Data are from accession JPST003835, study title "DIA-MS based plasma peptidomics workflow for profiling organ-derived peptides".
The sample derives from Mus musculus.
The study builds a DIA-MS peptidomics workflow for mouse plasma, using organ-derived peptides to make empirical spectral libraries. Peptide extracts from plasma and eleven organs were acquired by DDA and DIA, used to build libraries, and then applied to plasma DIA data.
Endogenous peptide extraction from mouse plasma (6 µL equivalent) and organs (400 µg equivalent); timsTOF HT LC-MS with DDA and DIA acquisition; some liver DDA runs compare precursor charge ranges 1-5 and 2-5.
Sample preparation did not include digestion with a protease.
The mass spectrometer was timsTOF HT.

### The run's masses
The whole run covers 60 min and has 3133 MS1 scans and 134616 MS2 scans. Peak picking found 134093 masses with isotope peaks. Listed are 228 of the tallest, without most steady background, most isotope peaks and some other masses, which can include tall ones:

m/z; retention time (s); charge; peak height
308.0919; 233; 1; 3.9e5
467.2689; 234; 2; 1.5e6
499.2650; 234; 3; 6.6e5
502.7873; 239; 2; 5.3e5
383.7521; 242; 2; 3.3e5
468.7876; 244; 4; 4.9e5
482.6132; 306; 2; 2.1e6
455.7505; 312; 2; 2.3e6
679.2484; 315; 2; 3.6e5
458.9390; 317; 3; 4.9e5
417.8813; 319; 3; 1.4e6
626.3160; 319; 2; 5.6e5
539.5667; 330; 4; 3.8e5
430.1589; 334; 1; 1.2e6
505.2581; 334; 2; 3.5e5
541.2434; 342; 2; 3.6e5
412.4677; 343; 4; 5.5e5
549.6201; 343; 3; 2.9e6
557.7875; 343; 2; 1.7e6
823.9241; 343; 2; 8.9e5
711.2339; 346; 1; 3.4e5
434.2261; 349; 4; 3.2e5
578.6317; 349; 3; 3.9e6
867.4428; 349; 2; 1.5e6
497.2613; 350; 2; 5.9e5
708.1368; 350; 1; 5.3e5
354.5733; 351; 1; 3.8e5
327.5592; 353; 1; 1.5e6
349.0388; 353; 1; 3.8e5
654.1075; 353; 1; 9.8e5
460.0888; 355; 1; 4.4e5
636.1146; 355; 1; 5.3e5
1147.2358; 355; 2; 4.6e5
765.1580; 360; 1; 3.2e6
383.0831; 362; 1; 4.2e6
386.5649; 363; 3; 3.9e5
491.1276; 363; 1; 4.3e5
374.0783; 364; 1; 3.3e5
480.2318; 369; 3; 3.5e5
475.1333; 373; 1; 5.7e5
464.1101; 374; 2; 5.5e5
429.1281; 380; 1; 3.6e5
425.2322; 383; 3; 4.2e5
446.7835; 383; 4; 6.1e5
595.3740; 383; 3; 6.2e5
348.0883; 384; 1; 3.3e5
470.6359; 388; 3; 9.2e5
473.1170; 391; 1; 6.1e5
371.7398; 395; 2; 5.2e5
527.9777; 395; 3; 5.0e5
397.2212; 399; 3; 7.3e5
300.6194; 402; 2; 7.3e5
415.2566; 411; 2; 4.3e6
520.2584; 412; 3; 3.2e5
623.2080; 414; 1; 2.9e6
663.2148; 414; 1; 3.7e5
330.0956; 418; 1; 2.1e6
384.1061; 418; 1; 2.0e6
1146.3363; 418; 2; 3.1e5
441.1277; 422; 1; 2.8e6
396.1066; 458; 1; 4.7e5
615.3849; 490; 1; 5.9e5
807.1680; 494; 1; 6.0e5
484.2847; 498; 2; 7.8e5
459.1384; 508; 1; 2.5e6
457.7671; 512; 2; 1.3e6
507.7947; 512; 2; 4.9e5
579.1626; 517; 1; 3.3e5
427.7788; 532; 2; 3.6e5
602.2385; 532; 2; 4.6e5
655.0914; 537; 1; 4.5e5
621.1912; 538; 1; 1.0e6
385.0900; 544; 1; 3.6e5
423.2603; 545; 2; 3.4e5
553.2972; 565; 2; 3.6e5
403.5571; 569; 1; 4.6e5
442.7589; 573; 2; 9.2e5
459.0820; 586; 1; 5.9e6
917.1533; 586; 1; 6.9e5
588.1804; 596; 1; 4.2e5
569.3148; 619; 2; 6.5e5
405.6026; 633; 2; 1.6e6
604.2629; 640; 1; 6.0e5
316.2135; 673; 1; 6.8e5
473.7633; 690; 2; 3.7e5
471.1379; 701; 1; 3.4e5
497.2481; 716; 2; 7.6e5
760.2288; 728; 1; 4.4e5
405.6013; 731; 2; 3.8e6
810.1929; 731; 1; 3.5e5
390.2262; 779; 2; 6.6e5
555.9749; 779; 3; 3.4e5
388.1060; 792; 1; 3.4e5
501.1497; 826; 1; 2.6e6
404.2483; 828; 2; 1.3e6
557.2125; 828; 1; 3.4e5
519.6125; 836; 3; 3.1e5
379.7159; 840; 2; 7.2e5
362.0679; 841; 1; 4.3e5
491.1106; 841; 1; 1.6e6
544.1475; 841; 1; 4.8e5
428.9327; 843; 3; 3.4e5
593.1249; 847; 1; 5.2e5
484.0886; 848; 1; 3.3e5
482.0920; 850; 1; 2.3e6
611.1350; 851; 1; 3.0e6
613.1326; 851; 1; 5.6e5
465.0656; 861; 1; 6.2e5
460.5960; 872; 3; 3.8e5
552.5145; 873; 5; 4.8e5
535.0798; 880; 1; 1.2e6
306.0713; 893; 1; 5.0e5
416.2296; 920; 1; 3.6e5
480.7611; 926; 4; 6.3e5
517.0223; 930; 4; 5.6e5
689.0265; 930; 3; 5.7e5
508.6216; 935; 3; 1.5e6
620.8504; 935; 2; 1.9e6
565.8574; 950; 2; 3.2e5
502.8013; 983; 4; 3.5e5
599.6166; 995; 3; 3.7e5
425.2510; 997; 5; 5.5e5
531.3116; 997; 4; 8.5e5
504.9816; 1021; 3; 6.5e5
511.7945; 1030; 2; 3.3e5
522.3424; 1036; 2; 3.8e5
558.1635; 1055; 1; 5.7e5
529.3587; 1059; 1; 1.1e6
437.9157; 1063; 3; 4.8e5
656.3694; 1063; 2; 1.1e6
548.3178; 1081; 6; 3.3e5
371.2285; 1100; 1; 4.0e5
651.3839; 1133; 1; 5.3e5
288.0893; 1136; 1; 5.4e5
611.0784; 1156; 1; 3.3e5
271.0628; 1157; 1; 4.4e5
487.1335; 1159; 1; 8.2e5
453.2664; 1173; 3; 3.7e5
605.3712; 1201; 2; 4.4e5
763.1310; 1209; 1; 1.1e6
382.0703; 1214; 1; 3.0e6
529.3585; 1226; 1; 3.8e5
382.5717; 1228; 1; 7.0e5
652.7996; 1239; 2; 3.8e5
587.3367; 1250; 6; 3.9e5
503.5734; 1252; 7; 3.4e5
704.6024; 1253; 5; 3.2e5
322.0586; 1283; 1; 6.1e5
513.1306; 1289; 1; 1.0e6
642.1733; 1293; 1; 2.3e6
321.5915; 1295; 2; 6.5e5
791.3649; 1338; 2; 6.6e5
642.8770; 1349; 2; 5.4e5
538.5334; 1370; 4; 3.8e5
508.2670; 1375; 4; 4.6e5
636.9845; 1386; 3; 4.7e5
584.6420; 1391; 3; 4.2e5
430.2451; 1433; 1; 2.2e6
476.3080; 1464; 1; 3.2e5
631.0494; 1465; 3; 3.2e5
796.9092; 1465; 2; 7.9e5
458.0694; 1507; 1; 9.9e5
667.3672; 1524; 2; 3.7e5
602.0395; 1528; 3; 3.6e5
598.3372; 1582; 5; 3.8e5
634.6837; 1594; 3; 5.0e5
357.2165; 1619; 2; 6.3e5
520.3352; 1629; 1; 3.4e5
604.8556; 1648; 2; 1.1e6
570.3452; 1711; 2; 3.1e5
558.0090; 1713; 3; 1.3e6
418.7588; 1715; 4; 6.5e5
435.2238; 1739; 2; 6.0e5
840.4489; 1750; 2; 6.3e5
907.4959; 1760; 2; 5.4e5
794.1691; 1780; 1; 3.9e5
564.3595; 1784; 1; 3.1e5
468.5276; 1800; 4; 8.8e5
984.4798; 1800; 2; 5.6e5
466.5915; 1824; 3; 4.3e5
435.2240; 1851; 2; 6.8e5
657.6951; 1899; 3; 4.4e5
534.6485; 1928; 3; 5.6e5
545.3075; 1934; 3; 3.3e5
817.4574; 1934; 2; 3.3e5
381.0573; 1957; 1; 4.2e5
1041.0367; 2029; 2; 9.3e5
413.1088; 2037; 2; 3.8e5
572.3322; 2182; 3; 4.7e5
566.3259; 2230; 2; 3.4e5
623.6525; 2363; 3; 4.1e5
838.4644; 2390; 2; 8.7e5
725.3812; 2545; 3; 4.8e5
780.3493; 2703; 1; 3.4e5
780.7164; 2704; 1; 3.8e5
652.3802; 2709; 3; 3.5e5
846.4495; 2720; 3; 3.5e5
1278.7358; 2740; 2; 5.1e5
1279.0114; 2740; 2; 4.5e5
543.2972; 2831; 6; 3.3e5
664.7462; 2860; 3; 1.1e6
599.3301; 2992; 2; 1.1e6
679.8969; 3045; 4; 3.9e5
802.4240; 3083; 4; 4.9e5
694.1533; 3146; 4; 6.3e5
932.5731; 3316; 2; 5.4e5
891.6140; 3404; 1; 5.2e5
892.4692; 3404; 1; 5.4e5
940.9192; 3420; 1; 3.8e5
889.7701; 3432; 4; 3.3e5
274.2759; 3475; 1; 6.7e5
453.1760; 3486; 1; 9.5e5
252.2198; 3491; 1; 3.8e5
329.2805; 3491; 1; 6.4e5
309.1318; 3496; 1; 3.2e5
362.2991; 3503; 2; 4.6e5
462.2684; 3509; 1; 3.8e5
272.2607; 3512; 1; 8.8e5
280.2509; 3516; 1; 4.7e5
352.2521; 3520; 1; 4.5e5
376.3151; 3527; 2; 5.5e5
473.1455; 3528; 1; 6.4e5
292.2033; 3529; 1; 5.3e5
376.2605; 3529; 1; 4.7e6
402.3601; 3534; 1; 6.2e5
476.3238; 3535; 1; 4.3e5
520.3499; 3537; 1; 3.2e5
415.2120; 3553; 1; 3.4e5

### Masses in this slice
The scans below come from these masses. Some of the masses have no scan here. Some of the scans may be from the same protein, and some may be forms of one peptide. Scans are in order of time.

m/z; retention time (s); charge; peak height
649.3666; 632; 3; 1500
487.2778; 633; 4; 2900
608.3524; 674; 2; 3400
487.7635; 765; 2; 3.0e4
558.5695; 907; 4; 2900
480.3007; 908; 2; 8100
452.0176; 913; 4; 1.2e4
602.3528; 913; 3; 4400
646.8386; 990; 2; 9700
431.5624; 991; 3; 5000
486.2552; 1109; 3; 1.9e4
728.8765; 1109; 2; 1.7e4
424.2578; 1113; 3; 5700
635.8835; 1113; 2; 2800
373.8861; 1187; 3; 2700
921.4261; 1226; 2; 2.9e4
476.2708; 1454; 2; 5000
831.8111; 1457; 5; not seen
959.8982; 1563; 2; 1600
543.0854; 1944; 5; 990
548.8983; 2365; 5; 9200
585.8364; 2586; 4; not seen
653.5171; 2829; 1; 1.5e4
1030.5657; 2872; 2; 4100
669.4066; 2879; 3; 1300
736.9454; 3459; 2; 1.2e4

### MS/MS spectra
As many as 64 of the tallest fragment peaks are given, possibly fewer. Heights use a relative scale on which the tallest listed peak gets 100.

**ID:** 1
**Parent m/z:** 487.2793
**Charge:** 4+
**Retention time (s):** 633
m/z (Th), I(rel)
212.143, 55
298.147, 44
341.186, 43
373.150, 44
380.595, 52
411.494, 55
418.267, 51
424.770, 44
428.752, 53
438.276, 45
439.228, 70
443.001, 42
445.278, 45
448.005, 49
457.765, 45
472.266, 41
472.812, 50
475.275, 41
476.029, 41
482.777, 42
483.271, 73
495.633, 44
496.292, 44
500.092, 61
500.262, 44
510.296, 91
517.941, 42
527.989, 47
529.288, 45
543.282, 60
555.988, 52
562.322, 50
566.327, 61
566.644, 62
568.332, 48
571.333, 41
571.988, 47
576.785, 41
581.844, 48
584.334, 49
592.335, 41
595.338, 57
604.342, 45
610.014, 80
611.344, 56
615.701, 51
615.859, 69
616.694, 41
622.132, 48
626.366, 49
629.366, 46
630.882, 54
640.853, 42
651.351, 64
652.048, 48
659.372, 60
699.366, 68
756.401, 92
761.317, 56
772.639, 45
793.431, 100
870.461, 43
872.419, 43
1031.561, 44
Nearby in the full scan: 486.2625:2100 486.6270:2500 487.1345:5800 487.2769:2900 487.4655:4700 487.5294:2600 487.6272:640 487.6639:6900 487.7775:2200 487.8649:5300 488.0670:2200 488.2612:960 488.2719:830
Top hit: [+42.0106]-GDKGTRVFKKASPNGKLT (90%)
Identified fragments:
mz,ion
793.431,b15^2
756.401,b7
615.859,b11^2
699.366,y7-NH3
659.372,b12^2
418.267,y4
571.988,b16^3
629.366,y6
529.288,b15^3
1031.561,b9
482.777,parent-H2O^4
571.333,b10-H2O^2
472.266,b13^3

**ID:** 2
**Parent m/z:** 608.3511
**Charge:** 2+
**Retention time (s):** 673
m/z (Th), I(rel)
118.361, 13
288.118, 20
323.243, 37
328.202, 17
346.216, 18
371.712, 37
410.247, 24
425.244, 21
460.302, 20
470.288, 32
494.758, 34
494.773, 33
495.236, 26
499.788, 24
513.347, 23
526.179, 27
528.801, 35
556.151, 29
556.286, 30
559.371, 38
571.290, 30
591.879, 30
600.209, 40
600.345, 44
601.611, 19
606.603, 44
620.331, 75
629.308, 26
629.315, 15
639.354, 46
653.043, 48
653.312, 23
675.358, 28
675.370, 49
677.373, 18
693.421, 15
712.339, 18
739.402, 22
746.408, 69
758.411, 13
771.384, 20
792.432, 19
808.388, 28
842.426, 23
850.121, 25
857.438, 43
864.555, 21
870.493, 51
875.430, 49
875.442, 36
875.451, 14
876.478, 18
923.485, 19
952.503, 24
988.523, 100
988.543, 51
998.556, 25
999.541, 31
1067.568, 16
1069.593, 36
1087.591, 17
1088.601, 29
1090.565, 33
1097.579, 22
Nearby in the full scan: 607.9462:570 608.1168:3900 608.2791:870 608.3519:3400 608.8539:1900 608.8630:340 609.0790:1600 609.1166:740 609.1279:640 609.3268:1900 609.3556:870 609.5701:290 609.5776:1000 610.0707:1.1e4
Top hit: KVIEASEIQAK (99%)
Identified fragments:
mz,ion
988.523,y9
746.408,y7
870.493,b8
675.370,y6
857.438,y8-H2O
323.243,b3-H2O
1069.593,b10
494.773,y9^2
470.288,b4
998.556,b9
499.788,b9^2
739.402,b7-H2O
288.118,internal EAS
328.202,y3-H2O
1087.591,y10
875.451,y8

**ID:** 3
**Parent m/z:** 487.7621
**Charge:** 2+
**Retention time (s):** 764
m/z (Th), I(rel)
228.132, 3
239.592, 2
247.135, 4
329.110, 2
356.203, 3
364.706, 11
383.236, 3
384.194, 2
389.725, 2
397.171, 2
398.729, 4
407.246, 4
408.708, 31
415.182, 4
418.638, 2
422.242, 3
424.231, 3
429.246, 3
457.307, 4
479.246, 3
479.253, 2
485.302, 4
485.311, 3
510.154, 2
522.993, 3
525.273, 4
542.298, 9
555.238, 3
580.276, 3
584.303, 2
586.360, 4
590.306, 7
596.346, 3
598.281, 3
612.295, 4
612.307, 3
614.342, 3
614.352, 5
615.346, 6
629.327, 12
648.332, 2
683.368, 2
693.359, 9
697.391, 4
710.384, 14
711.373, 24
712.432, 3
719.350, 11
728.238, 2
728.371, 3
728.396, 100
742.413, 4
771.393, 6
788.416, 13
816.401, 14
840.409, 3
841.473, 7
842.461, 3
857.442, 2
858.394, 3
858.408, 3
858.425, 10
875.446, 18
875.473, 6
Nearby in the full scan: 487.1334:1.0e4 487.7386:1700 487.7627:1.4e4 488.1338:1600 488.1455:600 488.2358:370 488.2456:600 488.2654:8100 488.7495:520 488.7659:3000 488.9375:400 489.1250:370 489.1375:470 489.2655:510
Top hit: VSKGLENID (99%)
Identified fragments:
mz,ion
728.396,b7
711.373,b7-NH3
875.446,y8
710.384,b7-H2O
788.416,y7
364.706,b7^2
858.425,y8-NH3
841.473,b8
771.393,y7-NH3
614.352,b6
586.360,a6
479.246,parent-NH3^2
596.346,b6-H2O
485.311,b5
857.442,y8-H2O

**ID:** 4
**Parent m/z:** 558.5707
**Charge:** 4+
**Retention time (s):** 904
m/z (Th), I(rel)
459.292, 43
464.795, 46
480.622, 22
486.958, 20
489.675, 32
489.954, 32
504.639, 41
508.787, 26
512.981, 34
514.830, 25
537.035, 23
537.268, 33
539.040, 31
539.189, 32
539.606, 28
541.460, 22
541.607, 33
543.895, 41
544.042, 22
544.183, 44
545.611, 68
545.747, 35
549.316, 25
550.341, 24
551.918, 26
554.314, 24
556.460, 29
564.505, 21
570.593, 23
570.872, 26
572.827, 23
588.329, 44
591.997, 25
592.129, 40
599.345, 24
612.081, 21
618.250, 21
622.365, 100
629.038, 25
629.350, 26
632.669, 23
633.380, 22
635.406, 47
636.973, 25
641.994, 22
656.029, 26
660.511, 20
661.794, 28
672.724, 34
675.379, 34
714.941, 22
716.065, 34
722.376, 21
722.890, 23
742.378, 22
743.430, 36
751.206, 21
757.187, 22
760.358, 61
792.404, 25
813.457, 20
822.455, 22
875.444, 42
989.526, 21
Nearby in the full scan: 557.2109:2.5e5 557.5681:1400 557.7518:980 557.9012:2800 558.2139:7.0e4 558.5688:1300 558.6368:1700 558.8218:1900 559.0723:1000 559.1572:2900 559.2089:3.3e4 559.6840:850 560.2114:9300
Top hit: SEPRAPKLHKVIEASEIQAK (90%)
Identified fragments:
mz,ion
622.365,b11^2
588.329,y5
459.292,y4
875.444,y8
743.430,b13^2
675.379,y6
629.350,b17^3
508.787,b9^2
554.314,parent-NH3^4
599.345,y11-H2O^2
550.341,internal PRAPK
572.827,b10^2
822.455,b15^2
813.457,b15-H2O^2

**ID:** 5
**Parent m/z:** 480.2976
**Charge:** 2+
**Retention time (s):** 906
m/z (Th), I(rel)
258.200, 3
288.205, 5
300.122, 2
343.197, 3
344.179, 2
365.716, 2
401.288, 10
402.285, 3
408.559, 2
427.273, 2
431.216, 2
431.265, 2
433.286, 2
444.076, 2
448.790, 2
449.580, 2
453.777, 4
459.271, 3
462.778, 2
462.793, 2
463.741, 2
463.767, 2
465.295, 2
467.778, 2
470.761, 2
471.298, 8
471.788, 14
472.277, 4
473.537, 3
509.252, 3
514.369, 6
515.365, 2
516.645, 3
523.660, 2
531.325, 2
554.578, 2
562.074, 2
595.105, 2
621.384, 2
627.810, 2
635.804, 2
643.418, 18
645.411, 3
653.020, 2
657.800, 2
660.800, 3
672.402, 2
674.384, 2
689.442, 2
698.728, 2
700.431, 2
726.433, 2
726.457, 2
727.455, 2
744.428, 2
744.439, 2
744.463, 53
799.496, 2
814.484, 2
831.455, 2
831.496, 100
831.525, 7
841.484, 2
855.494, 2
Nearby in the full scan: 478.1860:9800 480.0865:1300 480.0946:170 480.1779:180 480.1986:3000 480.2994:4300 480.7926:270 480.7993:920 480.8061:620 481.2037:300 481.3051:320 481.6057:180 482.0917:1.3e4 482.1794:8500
Top hit: KSTELLIR (99%)
Identified fragments:
mz,ion
831.496,y7
744.463,y6
643.418,y5
471.788,parent-NH3^2
401.288,y3
471.298,parent-H2O^2
514.369,y4
288.205,y2
726.457,y6-H2O
431.216,internal STEL
672.402,b6

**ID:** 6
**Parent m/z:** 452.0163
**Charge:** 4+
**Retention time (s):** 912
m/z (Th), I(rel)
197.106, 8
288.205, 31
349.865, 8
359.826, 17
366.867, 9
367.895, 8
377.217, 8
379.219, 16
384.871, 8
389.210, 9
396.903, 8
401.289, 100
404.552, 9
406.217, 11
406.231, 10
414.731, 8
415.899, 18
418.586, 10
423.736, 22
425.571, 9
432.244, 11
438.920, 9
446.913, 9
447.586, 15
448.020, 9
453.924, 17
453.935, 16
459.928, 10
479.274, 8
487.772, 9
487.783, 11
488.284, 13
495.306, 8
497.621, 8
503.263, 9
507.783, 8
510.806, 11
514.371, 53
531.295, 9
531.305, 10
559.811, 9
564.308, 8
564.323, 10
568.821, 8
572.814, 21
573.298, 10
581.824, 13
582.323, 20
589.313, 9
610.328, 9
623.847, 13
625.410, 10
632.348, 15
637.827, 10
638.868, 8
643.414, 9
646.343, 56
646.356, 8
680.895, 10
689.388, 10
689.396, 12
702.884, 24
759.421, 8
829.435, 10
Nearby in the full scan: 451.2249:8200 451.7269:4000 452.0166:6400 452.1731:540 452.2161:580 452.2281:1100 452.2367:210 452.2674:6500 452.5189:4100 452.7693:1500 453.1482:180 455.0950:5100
Against scan 5, the neutral mass is about 845.46 Da heavier. Shared peaks include scan 5's y2, y3, y4 and y5.
Top hit: EIRRYQKSTELLIR (99%)
Identified fragments:
mz,ion
401.289,y3
646.343,b10^2
514.371,y4
288.205,y2
702.884,b11^2
423.736,b6^2
572.814,b9-H2O^2
581.824,b9^2
488.284,b7^2 13C
487.783,b7^2
637.827,b10-NH3^2
573.298,b9-NH3^2
625.410,y5-H2O
829.435,b6-NH3
643.414,y5
531.295,b8^2
759.421,b12^2
414.731,b6-H2O^2
479.274,b7-NH3^2

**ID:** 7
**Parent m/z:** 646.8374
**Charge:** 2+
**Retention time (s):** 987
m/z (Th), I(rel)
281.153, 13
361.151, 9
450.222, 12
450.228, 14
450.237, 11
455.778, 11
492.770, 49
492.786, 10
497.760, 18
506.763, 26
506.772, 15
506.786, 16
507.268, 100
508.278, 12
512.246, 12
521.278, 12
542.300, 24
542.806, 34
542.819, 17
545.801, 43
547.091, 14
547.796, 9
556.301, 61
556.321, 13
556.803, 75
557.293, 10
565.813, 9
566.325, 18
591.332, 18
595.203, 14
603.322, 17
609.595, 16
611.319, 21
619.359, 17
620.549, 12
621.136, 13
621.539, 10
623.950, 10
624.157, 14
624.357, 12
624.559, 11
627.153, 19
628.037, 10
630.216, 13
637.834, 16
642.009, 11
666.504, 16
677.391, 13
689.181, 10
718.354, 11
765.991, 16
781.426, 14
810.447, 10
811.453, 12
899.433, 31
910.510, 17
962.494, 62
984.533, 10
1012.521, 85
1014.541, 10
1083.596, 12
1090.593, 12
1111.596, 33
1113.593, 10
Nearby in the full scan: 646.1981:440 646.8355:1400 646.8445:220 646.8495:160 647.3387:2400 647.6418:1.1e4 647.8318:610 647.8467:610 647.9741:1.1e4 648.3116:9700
Top hit: AMKGPREEIVY (99%)
Identified fragments:
mz,ion
1012.521,b9
556.803,b10^2 13C
962.494,y8
556.301,b10^2
545.801,y9^2
1111.596,b10
899.433,b8
506.763,b9^2
611.319,y10^2
497.760,b9-H2O^2
637.834,parent-H2O^2
281.153,y2
1090.593,y9
1083.596,a10
450.222,b8^2
512.246,internal PREE
984.533,a9
547.796,b10-NH3^2

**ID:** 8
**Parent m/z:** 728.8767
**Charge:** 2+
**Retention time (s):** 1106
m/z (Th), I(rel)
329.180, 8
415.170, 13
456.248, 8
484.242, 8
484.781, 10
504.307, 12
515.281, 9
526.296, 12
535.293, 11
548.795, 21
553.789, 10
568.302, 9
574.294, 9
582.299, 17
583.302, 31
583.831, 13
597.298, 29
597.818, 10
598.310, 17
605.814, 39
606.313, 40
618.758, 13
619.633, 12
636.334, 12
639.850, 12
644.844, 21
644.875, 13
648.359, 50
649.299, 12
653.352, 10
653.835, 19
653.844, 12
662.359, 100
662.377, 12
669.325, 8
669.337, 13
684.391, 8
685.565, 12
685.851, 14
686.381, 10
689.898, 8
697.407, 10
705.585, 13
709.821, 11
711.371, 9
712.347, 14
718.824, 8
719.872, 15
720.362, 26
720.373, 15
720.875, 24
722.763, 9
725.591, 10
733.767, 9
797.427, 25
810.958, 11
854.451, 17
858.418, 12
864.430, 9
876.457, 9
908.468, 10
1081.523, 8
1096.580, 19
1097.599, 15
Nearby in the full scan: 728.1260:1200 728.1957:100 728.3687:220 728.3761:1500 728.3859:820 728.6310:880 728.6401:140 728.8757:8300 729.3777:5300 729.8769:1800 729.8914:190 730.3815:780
Top hit: RYYVSKGLENID (99%)
Identified fragments:
mz,ion
662.359,b11^2
606.313,b10^2 13C
605.814,b10^2
597.298,b10-NH3^2
720.362,parent-NH3^2
797.427,b6
720.875,parent-H2O^2 13C2
548.795,b9^2
1096.580,b9
854.451,b7
582.299,b4
720.373,parent-H2O^2 13C
719.872,parent-H2O^2
669.337,b5
653.844,b11-NH3^2
858.418,y8-NH3
653.352,b11-H2O^2

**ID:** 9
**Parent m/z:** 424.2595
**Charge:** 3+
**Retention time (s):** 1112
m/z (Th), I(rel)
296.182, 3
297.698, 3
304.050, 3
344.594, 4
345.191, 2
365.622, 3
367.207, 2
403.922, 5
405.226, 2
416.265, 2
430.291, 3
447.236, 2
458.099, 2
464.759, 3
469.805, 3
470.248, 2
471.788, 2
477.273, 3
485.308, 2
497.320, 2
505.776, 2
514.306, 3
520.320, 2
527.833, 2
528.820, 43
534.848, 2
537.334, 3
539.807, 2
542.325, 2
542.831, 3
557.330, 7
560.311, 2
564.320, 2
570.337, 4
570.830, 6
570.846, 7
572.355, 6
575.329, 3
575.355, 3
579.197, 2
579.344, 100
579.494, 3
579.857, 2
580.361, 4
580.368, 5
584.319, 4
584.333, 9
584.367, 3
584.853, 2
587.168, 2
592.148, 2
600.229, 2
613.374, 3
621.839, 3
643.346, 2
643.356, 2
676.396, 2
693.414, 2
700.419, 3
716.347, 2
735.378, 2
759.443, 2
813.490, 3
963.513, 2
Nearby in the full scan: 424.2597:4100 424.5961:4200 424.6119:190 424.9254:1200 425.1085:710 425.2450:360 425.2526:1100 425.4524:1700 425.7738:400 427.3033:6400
Top hit: LTSRLQGVRALG (99%)
Identified fragments:
mz,ion
579.344,y11^2
528.820,y10^2
572.355,y6
570.830,y11-NH3^2
570.337,y11-H2O^2
700.419,y7
813.490,y8
485.308,y9^2
416.265,y4
345.191,internal TSR

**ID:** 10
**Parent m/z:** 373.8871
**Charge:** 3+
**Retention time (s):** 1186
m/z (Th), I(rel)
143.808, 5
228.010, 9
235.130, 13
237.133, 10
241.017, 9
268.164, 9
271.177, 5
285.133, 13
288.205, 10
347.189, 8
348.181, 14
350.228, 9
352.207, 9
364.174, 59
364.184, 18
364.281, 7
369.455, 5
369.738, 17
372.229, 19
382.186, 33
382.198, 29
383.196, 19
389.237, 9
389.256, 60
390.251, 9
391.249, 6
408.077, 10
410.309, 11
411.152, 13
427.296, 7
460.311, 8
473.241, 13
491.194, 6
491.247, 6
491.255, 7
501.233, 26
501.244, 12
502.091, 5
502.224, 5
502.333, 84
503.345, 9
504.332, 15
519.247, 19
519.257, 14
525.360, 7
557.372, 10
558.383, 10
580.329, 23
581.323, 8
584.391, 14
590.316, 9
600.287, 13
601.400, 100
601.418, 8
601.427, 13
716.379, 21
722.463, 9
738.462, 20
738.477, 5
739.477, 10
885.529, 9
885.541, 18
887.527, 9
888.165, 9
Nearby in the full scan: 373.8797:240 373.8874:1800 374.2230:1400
Top hit: HPFHVITLR (99%)
Identified fragments:
mz,ion
601.400,y5
502.333,y4
389.256,y3
364.174,b3-H2O
382.186,b3
501.233,b4-H2O
738.462,y6
372.229,y3-NH3
519.247,b4
369.738,y6^2
285.133,internal FH
288.205,y2
237.133,internal HV
885.529,y7
491.255,a4
271.177,y2-NH3

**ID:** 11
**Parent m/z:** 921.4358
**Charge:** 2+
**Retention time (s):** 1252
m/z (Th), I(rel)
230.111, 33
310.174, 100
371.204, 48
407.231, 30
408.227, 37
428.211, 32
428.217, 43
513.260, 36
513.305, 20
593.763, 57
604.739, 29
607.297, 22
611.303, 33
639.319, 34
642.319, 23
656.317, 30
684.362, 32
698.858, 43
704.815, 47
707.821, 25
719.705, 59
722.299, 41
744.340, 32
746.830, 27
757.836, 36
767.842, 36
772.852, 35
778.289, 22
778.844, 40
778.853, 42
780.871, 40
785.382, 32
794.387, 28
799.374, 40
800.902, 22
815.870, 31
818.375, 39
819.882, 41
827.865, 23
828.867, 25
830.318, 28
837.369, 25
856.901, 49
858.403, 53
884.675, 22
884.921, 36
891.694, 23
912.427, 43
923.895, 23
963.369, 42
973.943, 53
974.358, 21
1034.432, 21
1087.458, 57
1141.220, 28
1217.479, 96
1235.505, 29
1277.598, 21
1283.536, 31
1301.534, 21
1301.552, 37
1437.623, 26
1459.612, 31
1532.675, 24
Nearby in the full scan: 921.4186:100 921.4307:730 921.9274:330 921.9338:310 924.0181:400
Top hit: RHKCNEICCVDKEHK (55%); MINEQQVEDITIDFF (10%)
Identified fragments, assuming the first:
mz,ion
593.763,b10^2
1087.458,b9
858.403,y7
912.427,parent-H2O^2
1301.552,b11
639.319,b5
1283.536,b11-H2O

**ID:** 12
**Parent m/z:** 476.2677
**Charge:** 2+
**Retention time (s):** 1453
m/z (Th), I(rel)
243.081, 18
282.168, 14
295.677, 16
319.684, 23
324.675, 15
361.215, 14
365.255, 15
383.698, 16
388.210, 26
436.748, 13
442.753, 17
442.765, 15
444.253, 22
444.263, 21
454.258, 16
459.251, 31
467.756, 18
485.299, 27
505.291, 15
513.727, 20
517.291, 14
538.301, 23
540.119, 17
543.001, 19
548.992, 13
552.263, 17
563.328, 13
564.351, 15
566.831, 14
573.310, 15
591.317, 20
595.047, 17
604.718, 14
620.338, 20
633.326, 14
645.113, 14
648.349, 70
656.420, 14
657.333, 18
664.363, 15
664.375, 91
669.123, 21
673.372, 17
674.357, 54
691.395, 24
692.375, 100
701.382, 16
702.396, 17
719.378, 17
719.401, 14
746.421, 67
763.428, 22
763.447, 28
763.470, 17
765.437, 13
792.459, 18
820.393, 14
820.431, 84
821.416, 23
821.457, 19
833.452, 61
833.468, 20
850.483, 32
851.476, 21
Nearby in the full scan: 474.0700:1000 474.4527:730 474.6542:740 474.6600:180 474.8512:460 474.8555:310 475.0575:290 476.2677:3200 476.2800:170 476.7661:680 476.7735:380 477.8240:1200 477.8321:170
Top hit: TSVRFTQL (99%)
Identified fragments:
mz,ion
692.375,b6
664.375,y5
820.431,b7
746.421,y6-NH3
833.452,y7-NH3
674.357,b6-H2O
850.483,y7
763.447,y6
444.253,b4
591.317,b5
467.756,parent-NH3^2
573.310,b5-H2O
361.215,y3
563.328,a5

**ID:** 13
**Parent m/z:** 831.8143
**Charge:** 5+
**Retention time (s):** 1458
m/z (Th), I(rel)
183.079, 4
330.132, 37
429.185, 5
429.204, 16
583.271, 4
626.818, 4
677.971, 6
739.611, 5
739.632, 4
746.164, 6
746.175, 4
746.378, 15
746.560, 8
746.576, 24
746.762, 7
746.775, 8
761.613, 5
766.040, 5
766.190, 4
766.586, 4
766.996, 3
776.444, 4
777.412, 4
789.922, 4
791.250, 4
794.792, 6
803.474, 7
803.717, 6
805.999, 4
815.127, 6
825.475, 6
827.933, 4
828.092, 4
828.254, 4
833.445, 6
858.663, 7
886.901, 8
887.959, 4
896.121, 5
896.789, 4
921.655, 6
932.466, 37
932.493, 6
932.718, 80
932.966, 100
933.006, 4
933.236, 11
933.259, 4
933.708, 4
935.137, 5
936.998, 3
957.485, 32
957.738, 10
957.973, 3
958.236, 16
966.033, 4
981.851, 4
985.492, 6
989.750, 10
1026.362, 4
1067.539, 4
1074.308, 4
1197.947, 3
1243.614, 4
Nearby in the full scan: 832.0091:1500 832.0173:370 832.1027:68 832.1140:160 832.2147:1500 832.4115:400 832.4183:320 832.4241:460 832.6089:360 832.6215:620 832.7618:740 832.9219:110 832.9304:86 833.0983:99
Top hit: none found

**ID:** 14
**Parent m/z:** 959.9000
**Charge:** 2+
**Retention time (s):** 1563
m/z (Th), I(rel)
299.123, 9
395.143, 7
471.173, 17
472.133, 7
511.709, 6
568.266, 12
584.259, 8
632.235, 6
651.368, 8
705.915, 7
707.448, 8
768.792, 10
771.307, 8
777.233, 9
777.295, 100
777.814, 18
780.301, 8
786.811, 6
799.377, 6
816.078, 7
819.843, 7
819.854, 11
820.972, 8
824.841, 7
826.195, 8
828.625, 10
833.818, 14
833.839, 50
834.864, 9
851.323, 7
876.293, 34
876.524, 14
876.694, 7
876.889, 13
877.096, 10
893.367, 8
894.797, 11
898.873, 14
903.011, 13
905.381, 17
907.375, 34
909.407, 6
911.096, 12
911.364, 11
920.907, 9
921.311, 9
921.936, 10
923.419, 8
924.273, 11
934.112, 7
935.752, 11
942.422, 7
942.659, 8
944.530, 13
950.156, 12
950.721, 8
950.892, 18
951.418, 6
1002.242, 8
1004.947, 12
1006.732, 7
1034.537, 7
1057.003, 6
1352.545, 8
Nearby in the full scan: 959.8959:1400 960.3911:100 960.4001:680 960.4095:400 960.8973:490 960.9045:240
Top hit: PEDEIGHEDEAESDIFS (99%)
Identified fragments:
mz,ion
777.295,b14^2
833.839,b15^2
907.375,b8
950.892,parent-H2O^2
471.173,b4
568.266,y5
911.364,y16^2
584.259,b5
824.841,b15-H2O^2
511.709,b9^2

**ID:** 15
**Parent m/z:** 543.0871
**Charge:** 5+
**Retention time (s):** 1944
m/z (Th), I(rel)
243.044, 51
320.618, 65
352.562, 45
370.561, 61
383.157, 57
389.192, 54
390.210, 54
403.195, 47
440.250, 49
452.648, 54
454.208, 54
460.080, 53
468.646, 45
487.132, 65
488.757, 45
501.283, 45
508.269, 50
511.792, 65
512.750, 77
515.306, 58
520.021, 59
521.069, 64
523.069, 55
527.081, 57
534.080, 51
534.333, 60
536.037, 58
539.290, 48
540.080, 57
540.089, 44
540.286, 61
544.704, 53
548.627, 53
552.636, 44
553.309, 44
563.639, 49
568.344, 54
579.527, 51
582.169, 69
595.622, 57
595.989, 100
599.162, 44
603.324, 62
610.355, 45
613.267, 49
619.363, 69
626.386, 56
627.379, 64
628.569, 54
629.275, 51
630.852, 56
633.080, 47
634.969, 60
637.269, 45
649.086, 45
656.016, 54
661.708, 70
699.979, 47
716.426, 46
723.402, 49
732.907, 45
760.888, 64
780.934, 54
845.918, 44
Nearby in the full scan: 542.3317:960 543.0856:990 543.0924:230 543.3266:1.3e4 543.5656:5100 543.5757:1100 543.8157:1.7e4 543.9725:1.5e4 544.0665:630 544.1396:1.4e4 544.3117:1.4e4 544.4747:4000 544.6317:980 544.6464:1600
Top hit: not identified

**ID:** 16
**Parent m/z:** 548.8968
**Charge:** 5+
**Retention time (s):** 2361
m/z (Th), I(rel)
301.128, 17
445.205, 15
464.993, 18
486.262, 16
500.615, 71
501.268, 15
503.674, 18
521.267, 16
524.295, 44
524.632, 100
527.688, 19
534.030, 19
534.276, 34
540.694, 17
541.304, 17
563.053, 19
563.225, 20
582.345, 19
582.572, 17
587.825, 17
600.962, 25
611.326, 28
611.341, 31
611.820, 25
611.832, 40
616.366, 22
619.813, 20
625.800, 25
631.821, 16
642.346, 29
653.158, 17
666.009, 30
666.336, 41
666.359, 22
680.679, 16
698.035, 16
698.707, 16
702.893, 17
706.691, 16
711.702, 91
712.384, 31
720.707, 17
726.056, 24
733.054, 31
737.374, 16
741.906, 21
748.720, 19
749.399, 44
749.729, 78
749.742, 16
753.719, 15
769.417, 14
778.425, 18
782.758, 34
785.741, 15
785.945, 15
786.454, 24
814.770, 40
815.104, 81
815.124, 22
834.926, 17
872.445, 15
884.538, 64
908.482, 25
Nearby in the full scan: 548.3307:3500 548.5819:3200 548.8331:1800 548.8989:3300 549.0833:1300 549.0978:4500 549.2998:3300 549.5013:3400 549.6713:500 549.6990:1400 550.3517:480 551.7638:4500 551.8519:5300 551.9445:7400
Top hit: no reliable match

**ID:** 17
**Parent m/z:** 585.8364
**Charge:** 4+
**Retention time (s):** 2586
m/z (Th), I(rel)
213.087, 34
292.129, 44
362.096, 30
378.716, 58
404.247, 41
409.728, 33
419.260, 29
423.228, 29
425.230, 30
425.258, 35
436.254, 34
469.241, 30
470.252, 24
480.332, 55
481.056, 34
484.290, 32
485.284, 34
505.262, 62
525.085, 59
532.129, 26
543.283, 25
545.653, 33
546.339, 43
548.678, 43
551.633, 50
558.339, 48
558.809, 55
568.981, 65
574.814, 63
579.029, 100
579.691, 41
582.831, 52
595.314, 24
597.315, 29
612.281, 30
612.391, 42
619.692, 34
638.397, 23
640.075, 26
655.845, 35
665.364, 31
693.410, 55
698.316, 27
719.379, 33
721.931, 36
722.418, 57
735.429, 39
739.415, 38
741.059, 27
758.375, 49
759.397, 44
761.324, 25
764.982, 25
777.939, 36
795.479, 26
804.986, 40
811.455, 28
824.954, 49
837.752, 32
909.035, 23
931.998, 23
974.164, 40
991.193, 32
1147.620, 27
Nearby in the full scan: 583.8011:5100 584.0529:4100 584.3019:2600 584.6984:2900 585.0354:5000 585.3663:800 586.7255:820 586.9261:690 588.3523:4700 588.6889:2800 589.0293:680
Top hit: RLPLPDPLKYYLLYYREK (90%)
Identified fragments:
mz,ion
480.332,b4
824.954,y12^2
758.375,y5
735.429,b12^2
655.845,y9^2
1147.620,y8
595.314,y4

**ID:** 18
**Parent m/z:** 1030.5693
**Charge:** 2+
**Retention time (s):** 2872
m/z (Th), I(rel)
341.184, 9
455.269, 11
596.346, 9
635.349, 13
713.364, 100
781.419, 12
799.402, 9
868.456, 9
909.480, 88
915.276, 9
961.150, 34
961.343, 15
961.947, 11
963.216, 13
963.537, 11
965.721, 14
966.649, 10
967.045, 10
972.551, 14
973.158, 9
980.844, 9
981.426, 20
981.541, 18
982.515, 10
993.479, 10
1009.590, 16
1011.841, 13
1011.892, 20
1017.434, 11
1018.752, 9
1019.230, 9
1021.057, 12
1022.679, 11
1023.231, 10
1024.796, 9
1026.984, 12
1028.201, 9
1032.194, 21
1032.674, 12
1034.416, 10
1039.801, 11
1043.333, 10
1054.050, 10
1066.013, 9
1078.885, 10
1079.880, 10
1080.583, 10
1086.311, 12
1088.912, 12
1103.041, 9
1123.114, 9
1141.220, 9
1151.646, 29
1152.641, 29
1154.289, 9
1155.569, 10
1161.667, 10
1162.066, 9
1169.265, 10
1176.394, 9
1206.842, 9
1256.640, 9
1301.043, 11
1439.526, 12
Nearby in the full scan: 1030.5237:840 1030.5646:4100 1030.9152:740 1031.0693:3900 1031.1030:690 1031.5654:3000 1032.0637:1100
Top hit: GSPVIAAANSLGIPVPAAAGAQQ (90%)
Identified fragments:
mz,ion
713.364,y8
909.480,y10
1152.641,b13 13C
1151.646,b13
981.541,b11
781.419,b9
963.537,b11-H2O
868.456,b10
596.346,b7
341.184,b4

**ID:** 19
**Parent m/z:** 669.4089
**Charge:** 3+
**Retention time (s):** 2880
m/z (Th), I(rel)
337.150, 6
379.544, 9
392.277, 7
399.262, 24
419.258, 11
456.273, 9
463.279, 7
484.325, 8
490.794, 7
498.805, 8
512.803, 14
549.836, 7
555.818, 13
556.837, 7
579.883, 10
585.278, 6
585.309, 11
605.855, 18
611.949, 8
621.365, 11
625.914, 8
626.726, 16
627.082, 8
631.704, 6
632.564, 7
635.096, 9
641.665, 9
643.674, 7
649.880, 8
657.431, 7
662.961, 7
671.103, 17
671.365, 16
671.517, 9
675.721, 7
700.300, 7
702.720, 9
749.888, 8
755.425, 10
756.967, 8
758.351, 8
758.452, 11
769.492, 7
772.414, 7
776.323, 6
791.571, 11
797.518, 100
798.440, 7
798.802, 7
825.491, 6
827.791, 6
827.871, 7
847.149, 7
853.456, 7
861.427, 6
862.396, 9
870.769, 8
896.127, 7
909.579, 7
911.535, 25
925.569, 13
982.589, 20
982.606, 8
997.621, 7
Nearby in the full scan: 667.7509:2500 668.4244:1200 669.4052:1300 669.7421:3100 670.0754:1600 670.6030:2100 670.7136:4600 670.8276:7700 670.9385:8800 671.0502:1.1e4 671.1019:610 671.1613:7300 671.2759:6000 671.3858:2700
Top hit: RERLEKIGLNLPAGRRK (45%)
Identified fragments:
mz,ion
797.518,y7
911.535,y8
399.262,y7^2
982.589,b8
925.569,b7
456.273,y8^2
463.279,b7^2

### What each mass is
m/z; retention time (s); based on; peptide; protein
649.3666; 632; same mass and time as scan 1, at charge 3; [+42.0106]-GDKGTRVFKKASPNGKLT; Arrb1
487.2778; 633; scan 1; [+42.0106]-GDKGTRVFKKASPNGKLT; Arrb1
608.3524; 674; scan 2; KVIEASEIQAK; Selenbp2 (or a close relative)
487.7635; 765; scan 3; VSKGLENID; Ndufa1
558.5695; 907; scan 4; SEPRAPKLHKVIEASEIQAK; Selenbp2 (or a close relative)
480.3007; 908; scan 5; KSTELLIR; H3-3a (or a close relative)
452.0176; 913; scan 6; EIRRYQKSTELLIR; H3-3a (or a close relative)
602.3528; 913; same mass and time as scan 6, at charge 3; EIRRYQKSTELLIR; H3-3a (or a close relative)
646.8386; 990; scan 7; AMKGPREEIVY; Selenbp2 (or a close relative)
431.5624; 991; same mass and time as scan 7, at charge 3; AMKGPREEIVY; Selenbp2 (or a close relative)
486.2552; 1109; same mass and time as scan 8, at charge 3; RYYVSKGLENID; Ndufa1
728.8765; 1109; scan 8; RYYVSKGLENID; Ndufa1
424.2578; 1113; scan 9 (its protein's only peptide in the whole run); LTSRLQGVRALG; Nomo1 (rests on one peptide)
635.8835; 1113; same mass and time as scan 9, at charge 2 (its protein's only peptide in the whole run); LTSRLQGVRALG; Nomo1 (rests on one peptide)
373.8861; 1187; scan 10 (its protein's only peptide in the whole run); HPFHVITLR; Mtch2 (rests on one peptide)
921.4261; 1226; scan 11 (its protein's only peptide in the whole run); RHKCNEICCVDKEHK (uncertain); Nfx1, if the peptide is right (rests on one peptide)
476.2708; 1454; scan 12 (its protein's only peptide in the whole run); TSVRFTQL; Nosip (rests on one peptide)
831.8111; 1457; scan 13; not assigned; -
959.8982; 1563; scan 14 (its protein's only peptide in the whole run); PEDEIGHEDEAESDIFS; C1qbp (rests on one peptide)
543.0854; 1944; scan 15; not assigned; -
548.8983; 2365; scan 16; not assigned; -
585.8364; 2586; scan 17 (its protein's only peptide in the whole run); RLPLPDPLKYYLLYYREK; Pcmtd2 (rests on one peptide)
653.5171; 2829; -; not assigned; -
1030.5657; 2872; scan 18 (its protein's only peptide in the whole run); GSPVIAAANSLGIPVPAAAGAQQ; Csnk2a1 (rests on one peptide)
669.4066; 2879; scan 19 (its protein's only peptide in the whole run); RERLEKIGLNLPAGRRK (only a guess); Tfap2e (or a close relative), if the peptide is right (rests on one peptide)
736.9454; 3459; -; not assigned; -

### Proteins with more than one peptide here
- Scans 2, 4 and 7: 3 peptides of Selenium-binding protein 2 (Selenbp2, Q63836). These scans cover residues 18-28 and 111-130 of its 472 residues. Each could also come from a close relative.
- Scans 3 and 8: 2 peptides of NADH dehydrogenase [ubiquinone] 1 alpha subcomplex subunit 1 (Ndufa1, O35683). These scans cover residues 59-70 of its 70 residues.
- Scans 5 and 6: 2 peptides of Histone H3.3 (H3-3a, P84244). These scans cover residues 51-64 of its 136 residues. Each could also come from a close relative.